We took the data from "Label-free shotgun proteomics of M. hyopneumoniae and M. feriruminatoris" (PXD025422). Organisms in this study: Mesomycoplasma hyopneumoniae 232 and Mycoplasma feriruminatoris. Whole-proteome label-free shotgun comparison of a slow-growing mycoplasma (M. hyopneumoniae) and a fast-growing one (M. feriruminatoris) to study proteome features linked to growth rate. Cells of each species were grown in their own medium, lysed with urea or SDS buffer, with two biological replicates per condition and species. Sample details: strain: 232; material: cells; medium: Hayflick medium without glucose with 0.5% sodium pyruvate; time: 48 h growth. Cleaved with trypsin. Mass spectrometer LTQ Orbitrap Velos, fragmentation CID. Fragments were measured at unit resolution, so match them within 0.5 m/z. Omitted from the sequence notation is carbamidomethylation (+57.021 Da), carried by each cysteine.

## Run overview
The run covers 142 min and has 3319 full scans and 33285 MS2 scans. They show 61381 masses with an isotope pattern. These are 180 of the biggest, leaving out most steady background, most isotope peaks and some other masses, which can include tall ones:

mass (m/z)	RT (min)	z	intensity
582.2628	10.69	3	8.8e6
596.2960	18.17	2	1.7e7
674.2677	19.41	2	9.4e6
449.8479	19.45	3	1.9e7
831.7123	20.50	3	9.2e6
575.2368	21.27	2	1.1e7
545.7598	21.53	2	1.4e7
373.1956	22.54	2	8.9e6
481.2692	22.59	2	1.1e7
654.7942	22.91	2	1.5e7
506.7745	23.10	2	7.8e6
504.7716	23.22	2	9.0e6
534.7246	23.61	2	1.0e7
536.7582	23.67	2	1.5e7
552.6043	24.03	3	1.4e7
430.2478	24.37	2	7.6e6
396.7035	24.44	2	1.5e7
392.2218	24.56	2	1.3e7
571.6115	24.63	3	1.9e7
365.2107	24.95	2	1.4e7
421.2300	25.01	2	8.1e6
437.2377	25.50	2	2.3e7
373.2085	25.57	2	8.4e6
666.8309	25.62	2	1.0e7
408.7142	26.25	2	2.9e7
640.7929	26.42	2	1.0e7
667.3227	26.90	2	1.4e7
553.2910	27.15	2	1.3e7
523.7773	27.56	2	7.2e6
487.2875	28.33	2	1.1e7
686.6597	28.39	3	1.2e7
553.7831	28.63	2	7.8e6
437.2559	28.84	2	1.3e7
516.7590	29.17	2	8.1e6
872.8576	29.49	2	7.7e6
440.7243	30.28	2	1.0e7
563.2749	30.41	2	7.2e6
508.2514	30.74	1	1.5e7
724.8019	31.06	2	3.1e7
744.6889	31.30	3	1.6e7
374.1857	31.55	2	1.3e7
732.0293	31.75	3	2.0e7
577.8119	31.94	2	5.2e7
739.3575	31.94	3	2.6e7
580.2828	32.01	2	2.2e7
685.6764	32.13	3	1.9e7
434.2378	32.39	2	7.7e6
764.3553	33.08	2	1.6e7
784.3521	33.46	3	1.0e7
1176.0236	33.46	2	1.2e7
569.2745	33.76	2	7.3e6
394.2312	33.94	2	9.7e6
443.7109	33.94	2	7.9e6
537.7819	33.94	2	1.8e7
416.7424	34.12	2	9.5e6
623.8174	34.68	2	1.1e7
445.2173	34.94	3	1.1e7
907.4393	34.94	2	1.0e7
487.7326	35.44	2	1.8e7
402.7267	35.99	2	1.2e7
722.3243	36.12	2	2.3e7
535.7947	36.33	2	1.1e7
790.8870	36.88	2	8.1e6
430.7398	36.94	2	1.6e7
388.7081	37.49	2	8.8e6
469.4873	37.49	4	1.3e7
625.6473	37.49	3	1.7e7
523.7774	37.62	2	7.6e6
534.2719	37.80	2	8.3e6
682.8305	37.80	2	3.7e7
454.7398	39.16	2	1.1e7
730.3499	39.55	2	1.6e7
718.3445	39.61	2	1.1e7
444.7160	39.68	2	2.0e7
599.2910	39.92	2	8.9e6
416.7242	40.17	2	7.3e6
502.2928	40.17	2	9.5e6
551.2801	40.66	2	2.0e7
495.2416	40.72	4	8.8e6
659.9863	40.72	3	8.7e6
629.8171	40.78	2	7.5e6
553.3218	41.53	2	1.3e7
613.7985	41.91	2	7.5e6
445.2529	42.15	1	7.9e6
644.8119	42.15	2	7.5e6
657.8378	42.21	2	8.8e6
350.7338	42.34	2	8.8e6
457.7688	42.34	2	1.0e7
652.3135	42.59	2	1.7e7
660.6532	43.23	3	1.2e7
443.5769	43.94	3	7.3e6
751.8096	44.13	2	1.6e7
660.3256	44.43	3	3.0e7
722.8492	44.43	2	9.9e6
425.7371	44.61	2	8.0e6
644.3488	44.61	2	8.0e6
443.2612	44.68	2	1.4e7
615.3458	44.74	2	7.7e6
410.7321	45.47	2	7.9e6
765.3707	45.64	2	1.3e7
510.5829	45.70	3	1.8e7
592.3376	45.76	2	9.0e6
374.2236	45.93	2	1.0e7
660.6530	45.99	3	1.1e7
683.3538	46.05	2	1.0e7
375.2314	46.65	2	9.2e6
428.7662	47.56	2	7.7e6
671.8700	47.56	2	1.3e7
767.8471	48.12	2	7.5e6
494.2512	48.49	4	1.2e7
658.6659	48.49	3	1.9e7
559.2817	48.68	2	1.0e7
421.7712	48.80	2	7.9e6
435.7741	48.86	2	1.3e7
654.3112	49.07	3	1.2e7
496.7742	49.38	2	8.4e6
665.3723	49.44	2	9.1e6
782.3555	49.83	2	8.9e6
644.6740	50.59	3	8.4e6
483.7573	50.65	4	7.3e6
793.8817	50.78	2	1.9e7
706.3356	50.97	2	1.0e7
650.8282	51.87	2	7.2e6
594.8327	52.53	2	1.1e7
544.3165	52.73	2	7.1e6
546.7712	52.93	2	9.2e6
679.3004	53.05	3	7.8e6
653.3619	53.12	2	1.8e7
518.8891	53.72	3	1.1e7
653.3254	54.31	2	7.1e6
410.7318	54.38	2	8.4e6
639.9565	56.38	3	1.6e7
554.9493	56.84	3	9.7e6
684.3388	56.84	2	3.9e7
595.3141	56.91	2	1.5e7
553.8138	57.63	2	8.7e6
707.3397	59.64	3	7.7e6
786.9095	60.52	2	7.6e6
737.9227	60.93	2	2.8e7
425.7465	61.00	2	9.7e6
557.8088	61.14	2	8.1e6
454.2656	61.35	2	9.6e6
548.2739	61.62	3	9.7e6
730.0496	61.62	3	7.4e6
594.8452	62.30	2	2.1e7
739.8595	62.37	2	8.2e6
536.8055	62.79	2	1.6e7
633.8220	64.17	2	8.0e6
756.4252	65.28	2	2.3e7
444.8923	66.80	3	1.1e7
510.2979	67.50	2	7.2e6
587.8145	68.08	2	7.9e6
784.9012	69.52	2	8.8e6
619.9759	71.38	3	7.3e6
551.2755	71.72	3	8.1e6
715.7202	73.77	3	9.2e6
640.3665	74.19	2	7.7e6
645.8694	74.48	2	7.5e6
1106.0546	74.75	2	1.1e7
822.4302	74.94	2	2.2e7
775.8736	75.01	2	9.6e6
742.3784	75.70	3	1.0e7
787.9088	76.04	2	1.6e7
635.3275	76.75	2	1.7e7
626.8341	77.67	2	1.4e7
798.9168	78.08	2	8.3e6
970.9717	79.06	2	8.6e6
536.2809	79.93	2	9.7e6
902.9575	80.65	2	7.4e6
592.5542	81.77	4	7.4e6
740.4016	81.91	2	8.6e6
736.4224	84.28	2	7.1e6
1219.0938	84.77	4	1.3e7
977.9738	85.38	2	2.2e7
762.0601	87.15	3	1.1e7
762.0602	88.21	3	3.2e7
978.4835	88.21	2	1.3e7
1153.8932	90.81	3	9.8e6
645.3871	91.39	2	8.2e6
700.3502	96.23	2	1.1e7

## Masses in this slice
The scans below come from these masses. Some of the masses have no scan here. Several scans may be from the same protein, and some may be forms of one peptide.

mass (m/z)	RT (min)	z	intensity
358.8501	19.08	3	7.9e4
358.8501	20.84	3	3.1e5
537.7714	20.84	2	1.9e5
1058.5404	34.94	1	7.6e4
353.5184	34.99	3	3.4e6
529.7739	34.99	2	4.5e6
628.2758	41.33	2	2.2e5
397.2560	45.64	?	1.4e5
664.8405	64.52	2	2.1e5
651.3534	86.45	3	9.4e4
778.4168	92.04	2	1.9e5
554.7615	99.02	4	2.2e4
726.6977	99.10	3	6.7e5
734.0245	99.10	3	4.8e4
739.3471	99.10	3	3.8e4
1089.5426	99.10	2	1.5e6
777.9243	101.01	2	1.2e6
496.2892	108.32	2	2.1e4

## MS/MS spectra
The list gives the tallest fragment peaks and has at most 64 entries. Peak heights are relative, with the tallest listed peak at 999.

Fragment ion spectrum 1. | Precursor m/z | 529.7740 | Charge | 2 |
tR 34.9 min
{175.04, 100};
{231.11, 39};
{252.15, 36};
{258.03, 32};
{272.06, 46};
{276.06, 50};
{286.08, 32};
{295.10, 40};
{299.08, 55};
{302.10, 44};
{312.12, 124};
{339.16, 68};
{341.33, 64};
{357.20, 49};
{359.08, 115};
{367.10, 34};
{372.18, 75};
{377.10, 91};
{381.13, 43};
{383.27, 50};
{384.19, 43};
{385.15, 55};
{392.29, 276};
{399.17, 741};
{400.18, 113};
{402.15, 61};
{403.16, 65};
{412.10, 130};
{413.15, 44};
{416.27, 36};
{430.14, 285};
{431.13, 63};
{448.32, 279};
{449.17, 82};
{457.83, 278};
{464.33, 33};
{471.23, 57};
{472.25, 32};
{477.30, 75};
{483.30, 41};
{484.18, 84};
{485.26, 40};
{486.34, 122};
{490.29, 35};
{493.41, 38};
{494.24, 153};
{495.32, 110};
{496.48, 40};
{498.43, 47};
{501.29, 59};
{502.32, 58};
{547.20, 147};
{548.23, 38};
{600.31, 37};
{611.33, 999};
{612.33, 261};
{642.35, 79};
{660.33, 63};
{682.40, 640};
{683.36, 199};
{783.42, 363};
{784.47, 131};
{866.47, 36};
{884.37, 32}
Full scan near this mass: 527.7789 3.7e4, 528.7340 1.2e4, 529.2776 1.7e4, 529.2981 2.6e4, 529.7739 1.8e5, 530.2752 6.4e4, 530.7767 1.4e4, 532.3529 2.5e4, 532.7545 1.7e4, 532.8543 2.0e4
Leading candidate: SGMTAVISHR, 99%
What each peak is:
y5: 611.33
y3: 399.17
y6: 682.40
y7: 783.42
b5-H2O: 430.14
y8(2+): 457.83
y7(2+): 392.29
y5 isotope: 612.33
y6 isotope: 683.36
y4-H2O: 494.24
b6: 547.20
y7 isotope: 784.47
y2: 312.12
y9(2+): 486.34
b4-H2O: 359.08
y3 isotope: 400.18
y1: 175.04
b4: 377.10
b7-H2O: 642.35
b5-H2O isotope: 431.13
b7: 660.33
b3: 276.06
y3-H2O: 381.13
y2-NH3: 295.10
b6 isotope: 548.23
b9-H2O: 866.47
b3-H2O: 258.03
b9: 884.37

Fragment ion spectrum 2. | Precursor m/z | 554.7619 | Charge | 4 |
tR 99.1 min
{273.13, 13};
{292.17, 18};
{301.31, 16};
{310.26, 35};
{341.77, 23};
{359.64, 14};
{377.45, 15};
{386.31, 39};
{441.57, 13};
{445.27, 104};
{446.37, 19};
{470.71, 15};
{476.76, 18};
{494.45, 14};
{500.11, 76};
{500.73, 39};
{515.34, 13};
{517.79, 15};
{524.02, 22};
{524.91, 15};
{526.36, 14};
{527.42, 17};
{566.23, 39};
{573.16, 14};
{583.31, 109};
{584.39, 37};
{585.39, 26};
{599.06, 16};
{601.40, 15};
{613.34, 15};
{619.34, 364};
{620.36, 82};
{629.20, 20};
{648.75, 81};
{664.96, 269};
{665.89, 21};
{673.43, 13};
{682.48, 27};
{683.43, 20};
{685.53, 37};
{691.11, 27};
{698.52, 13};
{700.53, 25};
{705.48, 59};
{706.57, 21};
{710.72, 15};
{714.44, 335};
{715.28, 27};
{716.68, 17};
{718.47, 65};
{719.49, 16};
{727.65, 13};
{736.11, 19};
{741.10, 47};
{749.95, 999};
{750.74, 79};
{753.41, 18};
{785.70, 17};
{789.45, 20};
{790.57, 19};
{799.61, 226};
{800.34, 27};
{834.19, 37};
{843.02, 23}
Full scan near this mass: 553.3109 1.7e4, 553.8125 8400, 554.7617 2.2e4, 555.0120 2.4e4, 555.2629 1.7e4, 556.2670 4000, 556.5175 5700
Leading candidate: SGESEDTTIADLAVAVSSGQIK plus a calcium ion in place of two protons (+37.947 Da), site not determined, 40%
What each peak is:
b15(2+): 749.95
y6: 619.34
b14(2+): 714.44
b13(2+): 664.96
b16(2+): 799.61
y4: 445.27
y6 isotope: 620.36
y13(2+): 648.75
y7: 718.47
y6(2+): 310.26
b17(2+): 843.02
b12(2+): 629.20
y4 isotope: 446.37
y7 isotope: 719.49

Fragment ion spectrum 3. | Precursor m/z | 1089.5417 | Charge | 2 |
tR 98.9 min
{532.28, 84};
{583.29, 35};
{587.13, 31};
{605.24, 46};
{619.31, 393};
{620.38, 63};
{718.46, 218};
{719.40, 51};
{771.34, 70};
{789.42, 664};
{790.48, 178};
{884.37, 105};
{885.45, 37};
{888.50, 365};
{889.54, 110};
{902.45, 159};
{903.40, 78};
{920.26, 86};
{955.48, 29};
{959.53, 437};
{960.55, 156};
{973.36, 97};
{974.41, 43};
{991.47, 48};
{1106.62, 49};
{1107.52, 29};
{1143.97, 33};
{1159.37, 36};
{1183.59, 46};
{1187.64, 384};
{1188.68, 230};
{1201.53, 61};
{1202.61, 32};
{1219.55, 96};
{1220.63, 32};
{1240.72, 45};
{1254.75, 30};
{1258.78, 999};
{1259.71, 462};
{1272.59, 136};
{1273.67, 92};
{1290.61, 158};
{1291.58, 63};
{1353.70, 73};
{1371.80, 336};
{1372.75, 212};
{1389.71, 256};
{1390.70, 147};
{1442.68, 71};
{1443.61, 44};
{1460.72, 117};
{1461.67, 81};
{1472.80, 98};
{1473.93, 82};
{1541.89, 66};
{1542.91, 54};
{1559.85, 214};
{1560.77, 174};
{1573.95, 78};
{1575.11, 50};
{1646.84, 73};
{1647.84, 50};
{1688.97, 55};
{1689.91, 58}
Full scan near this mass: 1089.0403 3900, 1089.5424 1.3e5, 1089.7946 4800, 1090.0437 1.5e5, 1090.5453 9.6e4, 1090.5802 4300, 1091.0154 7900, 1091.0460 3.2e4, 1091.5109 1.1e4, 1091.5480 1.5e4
Leading candidate: SGESEDTTIADLAVAVSSGQIK, 99%
What each peak is:
y13: 1258.78
y8: 789.42
y13 isotope: 1259.71
y10: 959.53
y6: 619.31
y12: 1187.64
y9: 888.50
y14: 1371.80
b14: 1389.71
y12 isotope: 1188.68
y7: 718.46
b16: 1559.85
y14 isotope: 1372.75
y8 isotope: 790.48
b16 isotope: 1560.77
b9-H2O: 902.45
b13: 1290.61
y10 isotope: 960.55
b14 isotope: 1390.70
b13-H2O: 1272.59
b15: 1460.72
y9 isotope: 889.54
y15: 1472.80
b10-H2O: 973.36
b12: 1219.55
b13-H2O isotope: 1273.67
b9: 920.26
y5: 532.28
y15 isotope: 1473.93
b15 isotope: 1461.67
y16: 1573.95
b17: 1646.84
y14-H2O: 1353.70
b15-H2O: 1442.68
b16-H2O: 1541.89
y6 isotope: 620.38
b13 isotope: 1291.58
b12-H2O: 1201.53
y17 isotope: 1689.91
y17: 1688.97
b16-H2O isotope: 1542.91
y7 isotope: 719.40
b17 isotope: 1647.84
y16 isotope: 1575.11
b10: 991.47
b6: 605.24
y13-H2O: 1240.72
b15-H2O isotope: 1443.61
b12-H2O isotope: 1202.61
b12 isotope: 1220.63
b6-H2O: 587.13

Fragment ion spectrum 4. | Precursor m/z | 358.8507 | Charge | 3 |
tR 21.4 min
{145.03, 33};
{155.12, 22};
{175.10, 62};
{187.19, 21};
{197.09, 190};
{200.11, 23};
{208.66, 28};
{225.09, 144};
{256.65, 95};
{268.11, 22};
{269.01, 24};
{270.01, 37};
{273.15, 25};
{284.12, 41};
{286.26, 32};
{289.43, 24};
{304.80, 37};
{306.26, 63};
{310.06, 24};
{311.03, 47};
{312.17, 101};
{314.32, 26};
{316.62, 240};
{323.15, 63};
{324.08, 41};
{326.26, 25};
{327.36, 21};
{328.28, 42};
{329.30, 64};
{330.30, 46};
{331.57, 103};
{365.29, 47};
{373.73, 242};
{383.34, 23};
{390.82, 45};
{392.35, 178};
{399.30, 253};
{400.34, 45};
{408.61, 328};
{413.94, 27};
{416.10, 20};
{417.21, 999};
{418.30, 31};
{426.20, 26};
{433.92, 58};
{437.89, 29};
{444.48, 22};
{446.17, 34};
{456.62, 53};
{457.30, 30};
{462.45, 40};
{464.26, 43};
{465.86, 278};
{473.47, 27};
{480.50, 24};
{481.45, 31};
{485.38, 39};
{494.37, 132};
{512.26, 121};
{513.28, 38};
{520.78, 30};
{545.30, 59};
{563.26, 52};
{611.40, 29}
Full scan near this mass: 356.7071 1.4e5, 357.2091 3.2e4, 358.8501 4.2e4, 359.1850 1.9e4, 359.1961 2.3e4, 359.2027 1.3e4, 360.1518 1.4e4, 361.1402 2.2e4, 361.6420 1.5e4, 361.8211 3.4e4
Relative to scan 1, the neutral mass is about 16.00 Da heavier. Recurring here: that scan's y1, y2, y3, y5 and y7(2+). Moved by the same mass, divided by the ion's charge: that scan's b6 to 563.26, y8(2+) to 465.86, y9(2+) to 494.37.
Leading candidate: SGM(ox)TAVISHR, 99%
What each peak is:
y8(2+): 465.86
y3: 399.30
b4(2+): 197.09
y7(2+): 392.35
y9(2+): 494.37
y4: 512.26
y2: 312.17
y4(2+): 256.65
y1: 175.10
b6: 563.26
y3 isotope: 400.34
b5: 464.26
y4 isotope: 513.28
b2: 145.03
y5: 611.40

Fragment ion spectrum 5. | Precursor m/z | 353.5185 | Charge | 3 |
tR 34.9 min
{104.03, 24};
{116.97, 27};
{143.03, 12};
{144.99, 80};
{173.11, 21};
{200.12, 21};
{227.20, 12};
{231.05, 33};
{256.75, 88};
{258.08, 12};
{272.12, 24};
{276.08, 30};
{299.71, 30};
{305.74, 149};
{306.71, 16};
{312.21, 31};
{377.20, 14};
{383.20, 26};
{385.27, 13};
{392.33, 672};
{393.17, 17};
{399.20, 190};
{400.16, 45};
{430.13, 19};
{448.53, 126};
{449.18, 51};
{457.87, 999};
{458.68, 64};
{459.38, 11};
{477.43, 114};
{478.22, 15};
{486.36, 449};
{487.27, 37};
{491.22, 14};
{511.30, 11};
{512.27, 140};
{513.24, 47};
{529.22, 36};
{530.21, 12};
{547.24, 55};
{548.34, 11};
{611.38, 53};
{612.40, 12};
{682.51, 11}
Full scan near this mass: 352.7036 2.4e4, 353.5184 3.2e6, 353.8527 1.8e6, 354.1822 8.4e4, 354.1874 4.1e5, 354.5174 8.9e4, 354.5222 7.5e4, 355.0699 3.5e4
The same neutral mass as scan 1, in a different charge state and at about the same time. Recurring here: that scan's b3, b6, y2, y3, y5, y7(2+), y8(2+) and y9(2+).
Leading candidate: SGMTAVISHR, 99%
What each peak is:
y8(2+): 457.87
y7(2+): 392.33
y9(2+): 486.36
y3: 399.20
y8(3+): 305.74
y4: 512.27
y9-H2O(2+): 477.43
y4(2+): 256.75
b2: 144.99
b6: 547.24
y5: 611.38
y4 isotope: 513.24
y3 isotope: 400.16
b6-H2O: 529.22
y2: 312.21
b3: 276.08
a2: 116.97
y7-H2O(2+): 383.20
immonium M: 104.03
y3(2+): 200.12
b6-H2O isotope: 530.21
y5 isotope: 612.40
b6 isotope: 548.34

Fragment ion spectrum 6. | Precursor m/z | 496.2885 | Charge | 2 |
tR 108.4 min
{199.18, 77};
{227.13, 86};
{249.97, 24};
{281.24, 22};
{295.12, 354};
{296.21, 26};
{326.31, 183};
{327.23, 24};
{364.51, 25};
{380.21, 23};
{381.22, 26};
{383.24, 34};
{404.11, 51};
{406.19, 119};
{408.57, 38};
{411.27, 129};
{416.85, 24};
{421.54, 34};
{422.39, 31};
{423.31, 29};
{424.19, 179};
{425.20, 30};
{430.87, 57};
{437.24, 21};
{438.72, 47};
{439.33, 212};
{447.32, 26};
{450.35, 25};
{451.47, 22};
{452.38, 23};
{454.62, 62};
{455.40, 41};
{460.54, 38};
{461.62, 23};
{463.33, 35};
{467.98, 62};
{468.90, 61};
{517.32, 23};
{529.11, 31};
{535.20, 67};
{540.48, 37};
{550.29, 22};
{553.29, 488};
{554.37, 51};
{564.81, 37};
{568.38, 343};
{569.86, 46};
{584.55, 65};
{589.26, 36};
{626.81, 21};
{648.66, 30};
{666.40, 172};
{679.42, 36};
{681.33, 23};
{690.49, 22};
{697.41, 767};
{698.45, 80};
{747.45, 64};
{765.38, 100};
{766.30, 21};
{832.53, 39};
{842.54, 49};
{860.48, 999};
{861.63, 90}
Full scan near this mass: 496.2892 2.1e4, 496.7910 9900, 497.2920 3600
Leading candidate: LLVIEEYL, 99%
What each peak is:
b7: 860.48
b6: 697.41
y4: 553.29
y2: 295.12
b5: 568.38
b4: 439.33
b3: 326.31
y3: 424.19
y5: 666.40
a4: 411.27
y3-H2O: 406.19
y6: 765.38
b7 isotope: 861.63
b2: 227.13
b6 isotope: 698.45
a2: 199.18
y4-H2O: 535.20
y6-H2O: 747.45
y4 isotope: 554.37
b7-H2O: 842.54
a7: 832.53
b6-H2O: 679.42
y3 isotope: 425.20
b5-H2O: 550.29
y6 isotope: 766.30

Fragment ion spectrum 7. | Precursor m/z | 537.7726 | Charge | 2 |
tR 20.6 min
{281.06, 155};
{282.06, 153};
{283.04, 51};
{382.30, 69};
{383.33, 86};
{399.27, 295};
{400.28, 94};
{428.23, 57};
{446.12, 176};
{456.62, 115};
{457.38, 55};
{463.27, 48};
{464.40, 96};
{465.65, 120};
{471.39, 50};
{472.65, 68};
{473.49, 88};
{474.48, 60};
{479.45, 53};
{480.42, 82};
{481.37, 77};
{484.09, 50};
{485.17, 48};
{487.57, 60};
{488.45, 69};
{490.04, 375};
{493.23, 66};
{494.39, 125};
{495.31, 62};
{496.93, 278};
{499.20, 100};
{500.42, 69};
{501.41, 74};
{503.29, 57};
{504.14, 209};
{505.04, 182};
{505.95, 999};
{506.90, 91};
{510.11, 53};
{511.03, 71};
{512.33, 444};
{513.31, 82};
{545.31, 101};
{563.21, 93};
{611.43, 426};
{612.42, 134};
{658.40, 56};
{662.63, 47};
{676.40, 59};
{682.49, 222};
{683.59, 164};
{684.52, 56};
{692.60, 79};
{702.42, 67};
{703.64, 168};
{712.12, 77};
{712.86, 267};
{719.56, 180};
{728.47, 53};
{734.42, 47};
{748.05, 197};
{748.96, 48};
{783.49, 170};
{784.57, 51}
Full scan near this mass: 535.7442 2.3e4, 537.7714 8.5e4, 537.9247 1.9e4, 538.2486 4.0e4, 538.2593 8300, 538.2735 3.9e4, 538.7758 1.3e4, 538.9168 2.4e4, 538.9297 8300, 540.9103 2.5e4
Same neutral mass as scan 4, at another charge. Shared peaks include scan 4's b6, y3, y4 and y5.
Leading candidate: SGM(ox)TAVISHR, 99%
What each peak is:
y4: 512.33
y5: 611.43
y3: 399.27
y6: 682.49
b5-H2O: 446.12
y7: 783.49
y5 isotope: 612.42
y4-H2O or y9(2+): 494.39
b6-H2O: 545.31
y3 isotope: 400.28
b6: 563.21
y4 isotope: 513.31
b7: 676.40
b7-H2O: 658.40
y7 isotope: 784.57

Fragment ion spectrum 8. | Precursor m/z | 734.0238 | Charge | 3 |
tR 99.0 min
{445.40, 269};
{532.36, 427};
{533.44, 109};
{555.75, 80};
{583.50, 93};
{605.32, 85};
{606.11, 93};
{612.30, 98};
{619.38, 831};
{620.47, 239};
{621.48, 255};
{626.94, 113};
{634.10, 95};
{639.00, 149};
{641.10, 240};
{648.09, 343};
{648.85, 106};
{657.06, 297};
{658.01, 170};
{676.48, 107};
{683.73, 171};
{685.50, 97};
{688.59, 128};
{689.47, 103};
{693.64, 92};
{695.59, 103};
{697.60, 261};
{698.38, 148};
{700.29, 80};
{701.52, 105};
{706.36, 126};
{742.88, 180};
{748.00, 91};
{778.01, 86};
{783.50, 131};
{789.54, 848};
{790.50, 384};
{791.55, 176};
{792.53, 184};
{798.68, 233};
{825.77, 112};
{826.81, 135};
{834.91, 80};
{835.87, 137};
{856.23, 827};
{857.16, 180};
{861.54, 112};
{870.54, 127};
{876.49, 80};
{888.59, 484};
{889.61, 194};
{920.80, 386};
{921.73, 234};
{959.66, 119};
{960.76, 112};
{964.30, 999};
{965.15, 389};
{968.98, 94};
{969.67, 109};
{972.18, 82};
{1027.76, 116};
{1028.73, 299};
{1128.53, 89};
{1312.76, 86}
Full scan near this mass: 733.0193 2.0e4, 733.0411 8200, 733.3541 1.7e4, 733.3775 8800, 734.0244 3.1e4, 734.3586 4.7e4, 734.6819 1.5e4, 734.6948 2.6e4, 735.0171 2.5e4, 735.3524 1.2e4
Compared with scan 3, this peptide measures about 21.98 Da heavier. Recurring here: that scan's b6, y5, y6, y8, y9 and y10.
Leading candidate: SGESEDTTIADLAVAVSSGQIK and a sodium ion in place of a proton (+21.982 Da), position not fixed by the fragments, 90%
What each peak is:
y19(2+): 964.30
y8: 789.54
y6: 619.38
y17(2+): 856.23
y9: 888.59
y5: 532.36
y18(2+): 920.80
y8 isotope: 790.50
b13-H2O(2+): 648.09
y20(2+): 1028.73
b13(2+): 657.06
y4: 445.40
y14(2+) or b14-H2O(2+): 697.60
b12(2+): 621.48
y13(2+): 641.10
y6 isotope: 620.47
y16(2+): 798.68
y9 isotope: 889.61
y9-H2O: 870.54
b7: 706.36
y10: 959.66
b21(2+): 1027.76
y5 isotope: 533.44
b12-H2O(2+): 612.30
y15(2+): 748.00
b11: 1128.53
b6: 605.32
b11-H2O(2+): 555.75
b17(2+): 834.91

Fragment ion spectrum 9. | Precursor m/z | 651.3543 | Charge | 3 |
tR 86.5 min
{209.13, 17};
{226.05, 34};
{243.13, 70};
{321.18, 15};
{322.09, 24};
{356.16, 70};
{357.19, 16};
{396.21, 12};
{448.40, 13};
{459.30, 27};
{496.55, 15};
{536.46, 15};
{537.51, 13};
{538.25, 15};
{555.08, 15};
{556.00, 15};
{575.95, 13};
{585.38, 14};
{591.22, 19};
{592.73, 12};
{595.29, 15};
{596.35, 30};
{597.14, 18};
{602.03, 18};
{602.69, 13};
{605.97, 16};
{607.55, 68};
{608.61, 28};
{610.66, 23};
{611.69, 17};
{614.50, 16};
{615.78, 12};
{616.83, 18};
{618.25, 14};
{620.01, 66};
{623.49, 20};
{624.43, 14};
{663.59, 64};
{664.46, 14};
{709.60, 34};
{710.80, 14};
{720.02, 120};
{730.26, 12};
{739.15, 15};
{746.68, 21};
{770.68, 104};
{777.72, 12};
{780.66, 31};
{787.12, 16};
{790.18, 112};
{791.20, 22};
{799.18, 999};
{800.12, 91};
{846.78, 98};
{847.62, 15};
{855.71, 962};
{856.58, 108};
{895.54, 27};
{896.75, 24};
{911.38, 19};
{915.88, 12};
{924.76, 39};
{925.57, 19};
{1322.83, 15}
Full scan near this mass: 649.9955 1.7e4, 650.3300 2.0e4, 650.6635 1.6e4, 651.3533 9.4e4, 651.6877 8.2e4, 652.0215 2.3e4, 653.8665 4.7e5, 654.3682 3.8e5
Leading candidate: NQIGTLSETLDAIHLAQK, 99%
What each peak is:
y15(2+): 799.18
y16(2+): 855.71
y13(2+): 720.02
y15-H2O(2+): 790.18
y14(2+): 770.68
y16-H2O(2+): 846.78
b3: 356.16
b2: 243.13
y11(2+): 620.01
y12(2+): 663.59
b2-NH3: 226.05
y6: 709.60
y7: 780.66
y5: 596.35
y8: 895.54
y4: 459.30
b3 isotope: 357.19
y6 isotope: 710.80

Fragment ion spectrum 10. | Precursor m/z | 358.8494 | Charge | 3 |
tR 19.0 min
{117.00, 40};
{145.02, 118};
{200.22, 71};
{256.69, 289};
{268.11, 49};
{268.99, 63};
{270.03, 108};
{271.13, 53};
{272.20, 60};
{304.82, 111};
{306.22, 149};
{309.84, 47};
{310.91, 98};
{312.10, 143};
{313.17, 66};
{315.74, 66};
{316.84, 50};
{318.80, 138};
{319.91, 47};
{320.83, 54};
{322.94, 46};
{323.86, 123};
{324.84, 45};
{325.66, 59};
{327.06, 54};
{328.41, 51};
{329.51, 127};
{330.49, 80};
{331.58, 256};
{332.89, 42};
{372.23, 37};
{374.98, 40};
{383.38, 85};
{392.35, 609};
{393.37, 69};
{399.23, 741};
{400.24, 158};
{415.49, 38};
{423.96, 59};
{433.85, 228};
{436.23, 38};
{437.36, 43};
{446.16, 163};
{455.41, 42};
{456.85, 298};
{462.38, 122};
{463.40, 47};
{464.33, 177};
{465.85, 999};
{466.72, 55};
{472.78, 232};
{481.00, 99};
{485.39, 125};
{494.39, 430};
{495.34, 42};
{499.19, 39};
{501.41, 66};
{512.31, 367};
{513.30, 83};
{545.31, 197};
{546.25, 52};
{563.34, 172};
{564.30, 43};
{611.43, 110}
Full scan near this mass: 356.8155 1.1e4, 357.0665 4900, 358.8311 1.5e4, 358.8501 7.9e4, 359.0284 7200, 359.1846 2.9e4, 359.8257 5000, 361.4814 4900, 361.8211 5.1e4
Same precursor as scan 4, but 2 min earlier. The peaks in common include scan 4's y2, y3, y4, y4(2+), y5, y7(2+), y8(2+) and y9(2+).
Leading candidate: SGM(ox)TAVISHR, 99%
What each peak is:
y8(2+): 465.85
y3: 399.23
y7(2+): 392.35
y9(2+): 494.39
y4: 512.31
y4(2+): 256.69
b5: 464.33
b6: 563.34
b5-H2O: 446.16
y3 isotope: 400.24
y5(2+): 306.22
y2: 312.10
b2: 145.02
y5: 611.43
y4 isotope: 513.30
b6 isotope: 564.30

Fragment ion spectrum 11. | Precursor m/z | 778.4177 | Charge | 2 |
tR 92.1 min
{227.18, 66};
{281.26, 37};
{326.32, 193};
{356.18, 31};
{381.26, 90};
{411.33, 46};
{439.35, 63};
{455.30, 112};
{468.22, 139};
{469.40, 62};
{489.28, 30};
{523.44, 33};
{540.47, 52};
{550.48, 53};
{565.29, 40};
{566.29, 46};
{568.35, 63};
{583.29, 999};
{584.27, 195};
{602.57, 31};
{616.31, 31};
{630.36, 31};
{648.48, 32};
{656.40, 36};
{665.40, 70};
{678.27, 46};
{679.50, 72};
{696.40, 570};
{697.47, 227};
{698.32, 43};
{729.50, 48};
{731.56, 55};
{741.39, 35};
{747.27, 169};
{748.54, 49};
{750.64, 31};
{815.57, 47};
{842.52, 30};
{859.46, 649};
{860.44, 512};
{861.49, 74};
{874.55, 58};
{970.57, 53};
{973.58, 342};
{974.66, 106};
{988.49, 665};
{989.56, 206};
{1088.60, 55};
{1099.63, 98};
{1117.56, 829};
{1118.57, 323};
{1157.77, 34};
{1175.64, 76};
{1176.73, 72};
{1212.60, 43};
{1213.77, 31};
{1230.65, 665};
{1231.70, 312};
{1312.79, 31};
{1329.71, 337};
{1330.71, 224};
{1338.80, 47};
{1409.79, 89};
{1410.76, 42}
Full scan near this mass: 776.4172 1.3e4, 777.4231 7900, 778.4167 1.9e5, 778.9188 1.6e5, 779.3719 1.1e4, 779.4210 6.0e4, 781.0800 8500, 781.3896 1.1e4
Relative to scan 6, this peptide measures about 564.26 Da heavier. The peaks in common include that scan's b2, b3, b4, b5 and b6. Moved by the same mass: scan 6's y2 to 859.46 (y7 here), y3 to 988.49 (y8 here), y4 to 1117.56 (y9 here), y5 to 1230.65 (y10 here), y6 to 1329.71 (y11 here).
Leading candidate: LLVIEEYLN(deam)SYAK, 99%
What each peak is:
y5: 583.29
y9: 1117.56
y8: 988.49
y10: 1230.65
y7: 859.46
y6: 696.40
b8: 973.58
y11: 1329.71
y9 isotope: 1118.57
y10 isotope: 1231.70
b6: 697.47
y11 isotope: 1330.71
y8 isotope: 989.56
y5 isotope: 584.27
b3: 326.32
y4: 468.22
b8 isotope: 974.66
y9-H2O: 1099.63
y3: 381.26
b12: 1409.79
b10: 1175.64
b10 isotope: 1176.73
y11(2+): 665.40
b2: 227.18
b5: 568.35
b4: 439.35
b9: 1088.60
y8-H2O: 970.57
b5-H2O: 550.48
a5: 540.47
b11: 1338.80
y5-NH3: 566.29
a4: 411.33
b6 isotope: 698.32
y10-H2O: 1212.60
b12 isotope: 1410.76
y5-H2O: 565.29
b10-H2O: 1157.77
y10-H2O isotope: 1213.77

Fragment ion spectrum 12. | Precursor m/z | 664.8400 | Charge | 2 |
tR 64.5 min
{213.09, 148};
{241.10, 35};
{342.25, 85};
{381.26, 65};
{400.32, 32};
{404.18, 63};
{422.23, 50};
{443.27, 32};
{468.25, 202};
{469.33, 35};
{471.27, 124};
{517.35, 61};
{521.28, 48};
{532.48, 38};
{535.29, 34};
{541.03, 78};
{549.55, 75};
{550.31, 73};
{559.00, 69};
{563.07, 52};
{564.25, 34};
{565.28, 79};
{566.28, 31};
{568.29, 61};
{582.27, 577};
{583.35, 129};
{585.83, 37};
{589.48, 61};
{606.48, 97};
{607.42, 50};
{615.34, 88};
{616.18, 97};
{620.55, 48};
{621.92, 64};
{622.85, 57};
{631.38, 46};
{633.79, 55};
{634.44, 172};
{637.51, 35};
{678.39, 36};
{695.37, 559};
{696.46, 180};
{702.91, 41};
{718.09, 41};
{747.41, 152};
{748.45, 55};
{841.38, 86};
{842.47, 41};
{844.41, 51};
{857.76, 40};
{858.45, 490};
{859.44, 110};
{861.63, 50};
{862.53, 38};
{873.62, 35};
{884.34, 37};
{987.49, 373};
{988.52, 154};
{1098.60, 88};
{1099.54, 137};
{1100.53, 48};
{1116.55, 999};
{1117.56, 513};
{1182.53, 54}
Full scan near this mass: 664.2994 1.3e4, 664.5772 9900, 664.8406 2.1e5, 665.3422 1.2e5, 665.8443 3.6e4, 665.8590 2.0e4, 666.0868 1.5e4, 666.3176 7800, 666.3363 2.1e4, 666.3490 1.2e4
Relative to scan 11, the neutral mass is about 227.16 Da lighter. Shared peaks include scan 11's y3 and y4. Shifted by that mass: scan 11's b12 to 1182.53 (b10 here).
Leading candidate: VIEEYLNSYAK, 99%
What each peak is:
y9: 1116.55
y5: 582.27
y6: 695.37
y9 isotope: 1117.56
y7: 858.45
y8: 987.49
y4: 468.25
y6 isotope: 696.46
b5: 634.44
y8 isotope: 988.52
b6: 747.41
b2: 213.09
y9-NH3: 1099.54
y5 isotope: 583.35
b4: 471.27
y7 isotope: 859.44
b5-H2O: 616.18
y10-H2O(2+): 606.48
y10(2+): 615.34
y9-H2O: 1098.60
y7-NH3: 841.38
b3: 342.25
y5-NH3: 565.28
y3: 381.26
b6 isotope: 748.45
b10: 1182.53
b7-NH3: 844.41
y9-NH3 isotope: 1100.53
y7-NH3 isotope: 842.47
y6-NH3: 678.39
y4 isotope: 469.33
a4: 443.27
y5-NH3 isotope: 566.28

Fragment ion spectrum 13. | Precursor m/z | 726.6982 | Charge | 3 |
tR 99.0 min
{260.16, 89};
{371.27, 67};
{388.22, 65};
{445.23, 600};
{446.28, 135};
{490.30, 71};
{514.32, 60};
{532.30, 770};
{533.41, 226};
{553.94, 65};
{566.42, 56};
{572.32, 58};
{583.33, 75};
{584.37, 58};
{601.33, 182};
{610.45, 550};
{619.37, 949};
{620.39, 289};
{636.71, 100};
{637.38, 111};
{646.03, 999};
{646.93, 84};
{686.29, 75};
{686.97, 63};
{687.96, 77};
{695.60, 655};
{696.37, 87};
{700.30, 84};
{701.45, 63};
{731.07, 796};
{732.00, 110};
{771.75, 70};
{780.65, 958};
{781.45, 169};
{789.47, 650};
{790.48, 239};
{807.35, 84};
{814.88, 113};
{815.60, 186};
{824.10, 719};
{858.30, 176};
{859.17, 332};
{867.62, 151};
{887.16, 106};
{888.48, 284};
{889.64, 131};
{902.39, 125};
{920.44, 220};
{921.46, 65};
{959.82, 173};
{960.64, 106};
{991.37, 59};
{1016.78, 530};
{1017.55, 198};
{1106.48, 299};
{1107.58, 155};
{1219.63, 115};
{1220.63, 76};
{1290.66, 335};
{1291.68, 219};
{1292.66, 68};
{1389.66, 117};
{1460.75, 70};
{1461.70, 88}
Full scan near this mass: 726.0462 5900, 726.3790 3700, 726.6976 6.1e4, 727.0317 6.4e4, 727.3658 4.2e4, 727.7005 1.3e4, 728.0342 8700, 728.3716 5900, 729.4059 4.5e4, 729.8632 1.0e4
The same neutral mass as scan 3, in a different charge state and at about the same time. Recurring here: that scan's b12, b13, b14, b15, y5, y6, y8 and y9.
Leading candidate: SGESEDTTIADLAVAVSSGQIK, 99%
What each peak is:
b13(2+): 646.03
b16(2+): 780.65
y6: 619.37
b15(2+): 731.07
y5: 532.30
b17(2+): 824.10
b14(2+): 695.60
y8: 789.47
y4: 445.23
b12(2+): 610.45
b21(2+): 1016.78
b13: 1290.66
b11: 1106.48
y6 isotope: 620.39
y9: 888.48
y8 isotope: 790.48
y5 isotope: 533.41
b9: 920.44
b13 isotope: 1291.68
y6-H2O or b12-H2O(2+): 601.33
b11 isotope: 1107.58
b18(2+): 867.62
y4 isotope: 446.28
y9 isotope: 889.64
b9-H2O: 902.39
b14: 1389.66
b12: 1219.63
b17-H2O(2+): 814.88
b19-H2O(2+): 887.16
b13-H2O(2+): 636.71
y2: 260.16
b8: 807.35
b12 isotope: 1220.63
b5: 490.30
b15: 1460.75
y3-NH3: 371.27
b11(2+): 553.94
b9 isotope: 921.46
y3: 388.22
y5-H2O: 514.32
b10: 991.37

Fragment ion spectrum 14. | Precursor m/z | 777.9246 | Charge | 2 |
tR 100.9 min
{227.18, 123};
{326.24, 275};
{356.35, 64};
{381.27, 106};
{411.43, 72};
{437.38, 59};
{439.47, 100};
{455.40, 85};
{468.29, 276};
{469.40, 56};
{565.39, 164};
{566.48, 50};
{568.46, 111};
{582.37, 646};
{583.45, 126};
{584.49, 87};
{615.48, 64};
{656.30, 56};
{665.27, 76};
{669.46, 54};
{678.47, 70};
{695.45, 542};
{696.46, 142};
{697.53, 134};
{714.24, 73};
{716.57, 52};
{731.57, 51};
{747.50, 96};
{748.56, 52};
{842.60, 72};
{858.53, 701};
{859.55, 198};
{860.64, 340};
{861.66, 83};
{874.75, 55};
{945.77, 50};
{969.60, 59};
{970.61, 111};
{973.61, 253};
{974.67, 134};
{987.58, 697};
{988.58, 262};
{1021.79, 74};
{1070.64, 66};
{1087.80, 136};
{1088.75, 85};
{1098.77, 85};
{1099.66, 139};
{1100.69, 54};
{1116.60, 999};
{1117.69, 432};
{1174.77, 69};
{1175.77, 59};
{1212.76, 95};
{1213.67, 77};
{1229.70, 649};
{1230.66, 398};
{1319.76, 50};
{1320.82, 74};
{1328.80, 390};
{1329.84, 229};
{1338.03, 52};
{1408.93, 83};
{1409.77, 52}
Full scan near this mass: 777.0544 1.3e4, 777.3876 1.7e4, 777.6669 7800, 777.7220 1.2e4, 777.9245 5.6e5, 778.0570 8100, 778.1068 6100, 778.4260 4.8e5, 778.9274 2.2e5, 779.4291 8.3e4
Against scan 11, the neutral mass is about 0.99 Da lighter. Recurring here: that scan's b2, b3, b4, b5, b6, b8, y3 and y4.
Leading candidate: LLVIEEYLNSYAK, 99%
What each peak is:
y9: 1116.60
y7: 858.53
y8: 987.58
y10: 1229.70
y5: 582.37
y6: 695.45
y9 isotope: 1117.69
y10 isotope: 1230.66
y11: 1328.80
b7: 860.64
y4: 468.29
b3: 326.24
y8 isotope: 988.58
b8: 973.61
y11 isotope: 1329.84
y7 isotope: 859.55
y5-NH3: 565.39
y6 isotope: 696.46
y9-NH3: 1099.66
b9: 1087.80
b6: 697.53
b8 isotope: 974.67
y5 isotope: 583.45
b2: 227.18
y8-NH3: 970.61
b5: 568.46
y3: 381.27
b4: 439.47
b9 isotope: 1088.75
b12: 1408.93
b7 isotope: 861.66
b11-NH3: 1320.82
b7-H2O: 842.60
a4: 411.43
y6-NH3: 678.47
b10: 1174.77
b9-NH3: 1070.64
y10(2+): 615.48
y8-H2O: 969.60
b10 isotope: 1175.77
y4 isotope: 469.40
y9-NH3 isotope: 1100.69
a6: 669.46
b12 isotope: 1409.77
y5-NH3 isotope: 566.48
b11-H2O: 1319.76

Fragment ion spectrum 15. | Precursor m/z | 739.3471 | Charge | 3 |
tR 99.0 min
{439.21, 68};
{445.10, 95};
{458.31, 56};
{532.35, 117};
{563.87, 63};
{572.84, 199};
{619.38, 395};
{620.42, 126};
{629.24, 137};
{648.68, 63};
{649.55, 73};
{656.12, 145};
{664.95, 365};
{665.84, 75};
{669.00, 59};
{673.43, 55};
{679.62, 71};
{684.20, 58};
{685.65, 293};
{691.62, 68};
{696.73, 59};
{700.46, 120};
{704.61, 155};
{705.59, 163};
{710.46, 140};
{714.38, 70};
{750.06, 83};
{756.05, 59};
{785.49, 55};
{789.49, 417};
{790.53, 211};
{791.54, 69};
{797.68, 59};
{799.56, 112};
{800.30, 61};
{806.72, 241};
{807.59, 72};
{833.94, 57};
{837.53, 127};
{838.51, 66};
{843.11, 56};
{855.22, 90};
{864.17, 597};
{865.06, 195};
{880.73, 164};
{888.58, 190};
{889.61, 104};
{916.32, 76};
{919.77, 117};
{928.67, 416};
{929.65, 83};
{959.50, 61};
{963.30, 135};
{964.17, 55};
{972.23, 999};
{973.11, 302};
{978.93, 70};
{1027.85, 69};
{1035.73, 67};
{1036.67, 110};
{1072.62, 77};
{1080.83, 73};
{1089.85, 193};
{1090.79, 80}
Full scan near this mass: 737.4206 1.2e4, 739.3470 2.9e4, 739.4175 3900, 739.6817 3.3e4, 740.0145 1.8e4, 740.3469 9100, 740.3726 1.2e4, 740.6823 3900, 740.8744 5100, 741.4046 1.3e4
Relative to scan 13, the neutral mass is about 37.95 Da heavier. Shared peaks include scan 13's y5, y6, y8 and y9. Moved by the same mass, divided by the ion's charge: that scan's b11(2+) to 572.84, b12(2+) to 629.24, b13(2+) to 664.95, b14(2+) to 714.38, b15(2+) to 750.06.
Leading candidate: SGESEDTTIADLAVAVSSGQIK with a calcium ion in place of two protons (+37.947 Da); the site is not settled, 90%
What each peak is:
y19(2+): 972.23
y17(2+): 864.17
y8: 789.49
y18(2+): 928.67
y6: 619.38
b13(2+): 664.95
y16(2+): 806.72
y8 isotope: 790.53
b11(2+): 572.84
y9: 888.58
y14(2+) or b14-H2O(2+): 705.59
b12(2+): 629.24
y6 isotope: 620.42
y7-H2O: 700.46
y5: 532.35
b16(2+): 799.56
y20(2+): 1036.67
y9 isotope: 889.61
y4 or y9(2+): 445.10
b15(2+): 750.06
y11: 1072.62
b14(2+): 714.38
b20(2+): 978.93
y10: 959.50
y15(2+): 756.05

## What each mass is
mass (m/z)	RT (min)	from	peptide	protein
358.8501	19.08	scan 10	SGM(ox)TAVISHR	eno
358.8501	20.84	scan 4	SGM(ox)TAVISHR	eno
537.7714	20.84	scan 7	SGM(ox)TAVISHR	eno
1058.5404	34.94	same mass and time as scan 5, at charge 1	SGMTAVISHR	eno
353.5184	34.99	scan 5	SGMTAVISHR	eno
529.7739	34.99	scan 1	SGMTAVISHR	eno
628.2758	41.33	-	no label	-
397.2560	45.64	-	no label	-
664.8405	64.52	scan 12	VIEEYLNSYAK	eno
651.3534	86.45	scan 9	NQIGTLSETLDAIHLAQK	eno
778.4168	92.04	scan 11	LLVIEEYLN(deam)SYAK	eno
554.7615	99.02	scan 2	SGESEDTTIADLAVAVSSGQIK, carrying a calcium ion in place of two protons (+37.947 Da) at an undetermined site (only a guess)	eno, if the peptide is right
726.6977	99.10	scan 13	SGESEDTTIADLAVAVSSGQIK	eno
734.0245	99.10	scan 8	SGESEDTTIADLAVAVSSGQIK with a sodium ion in place of a proton (+21.982 Da) (unlocalised)	eno
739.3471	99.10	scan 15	SGESEDTTIADLAVAVSSGQIK and a calcium ion in place of two protons (+37.947 Da), position not fixed by the fragments	eno
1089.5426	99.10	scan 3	SGESEDTTIADLAVAVSSGQIK	eno
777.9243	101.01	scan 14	LLVIEEYLNSYAK	eno
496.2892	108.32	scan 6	LLVIEEYL	eno

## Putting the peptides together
- Scans 1, 3, 4, 5, 6, 7, 8, 9, 10, 11, 12, 13, 14 and 15: 6 peptides of Enolase (eno, Q601S2, Mesomycoplasma hyopneumoniae). These scans cover residues 361-410 and 426-438 of its 452 residues. Scan 2 may belong here too.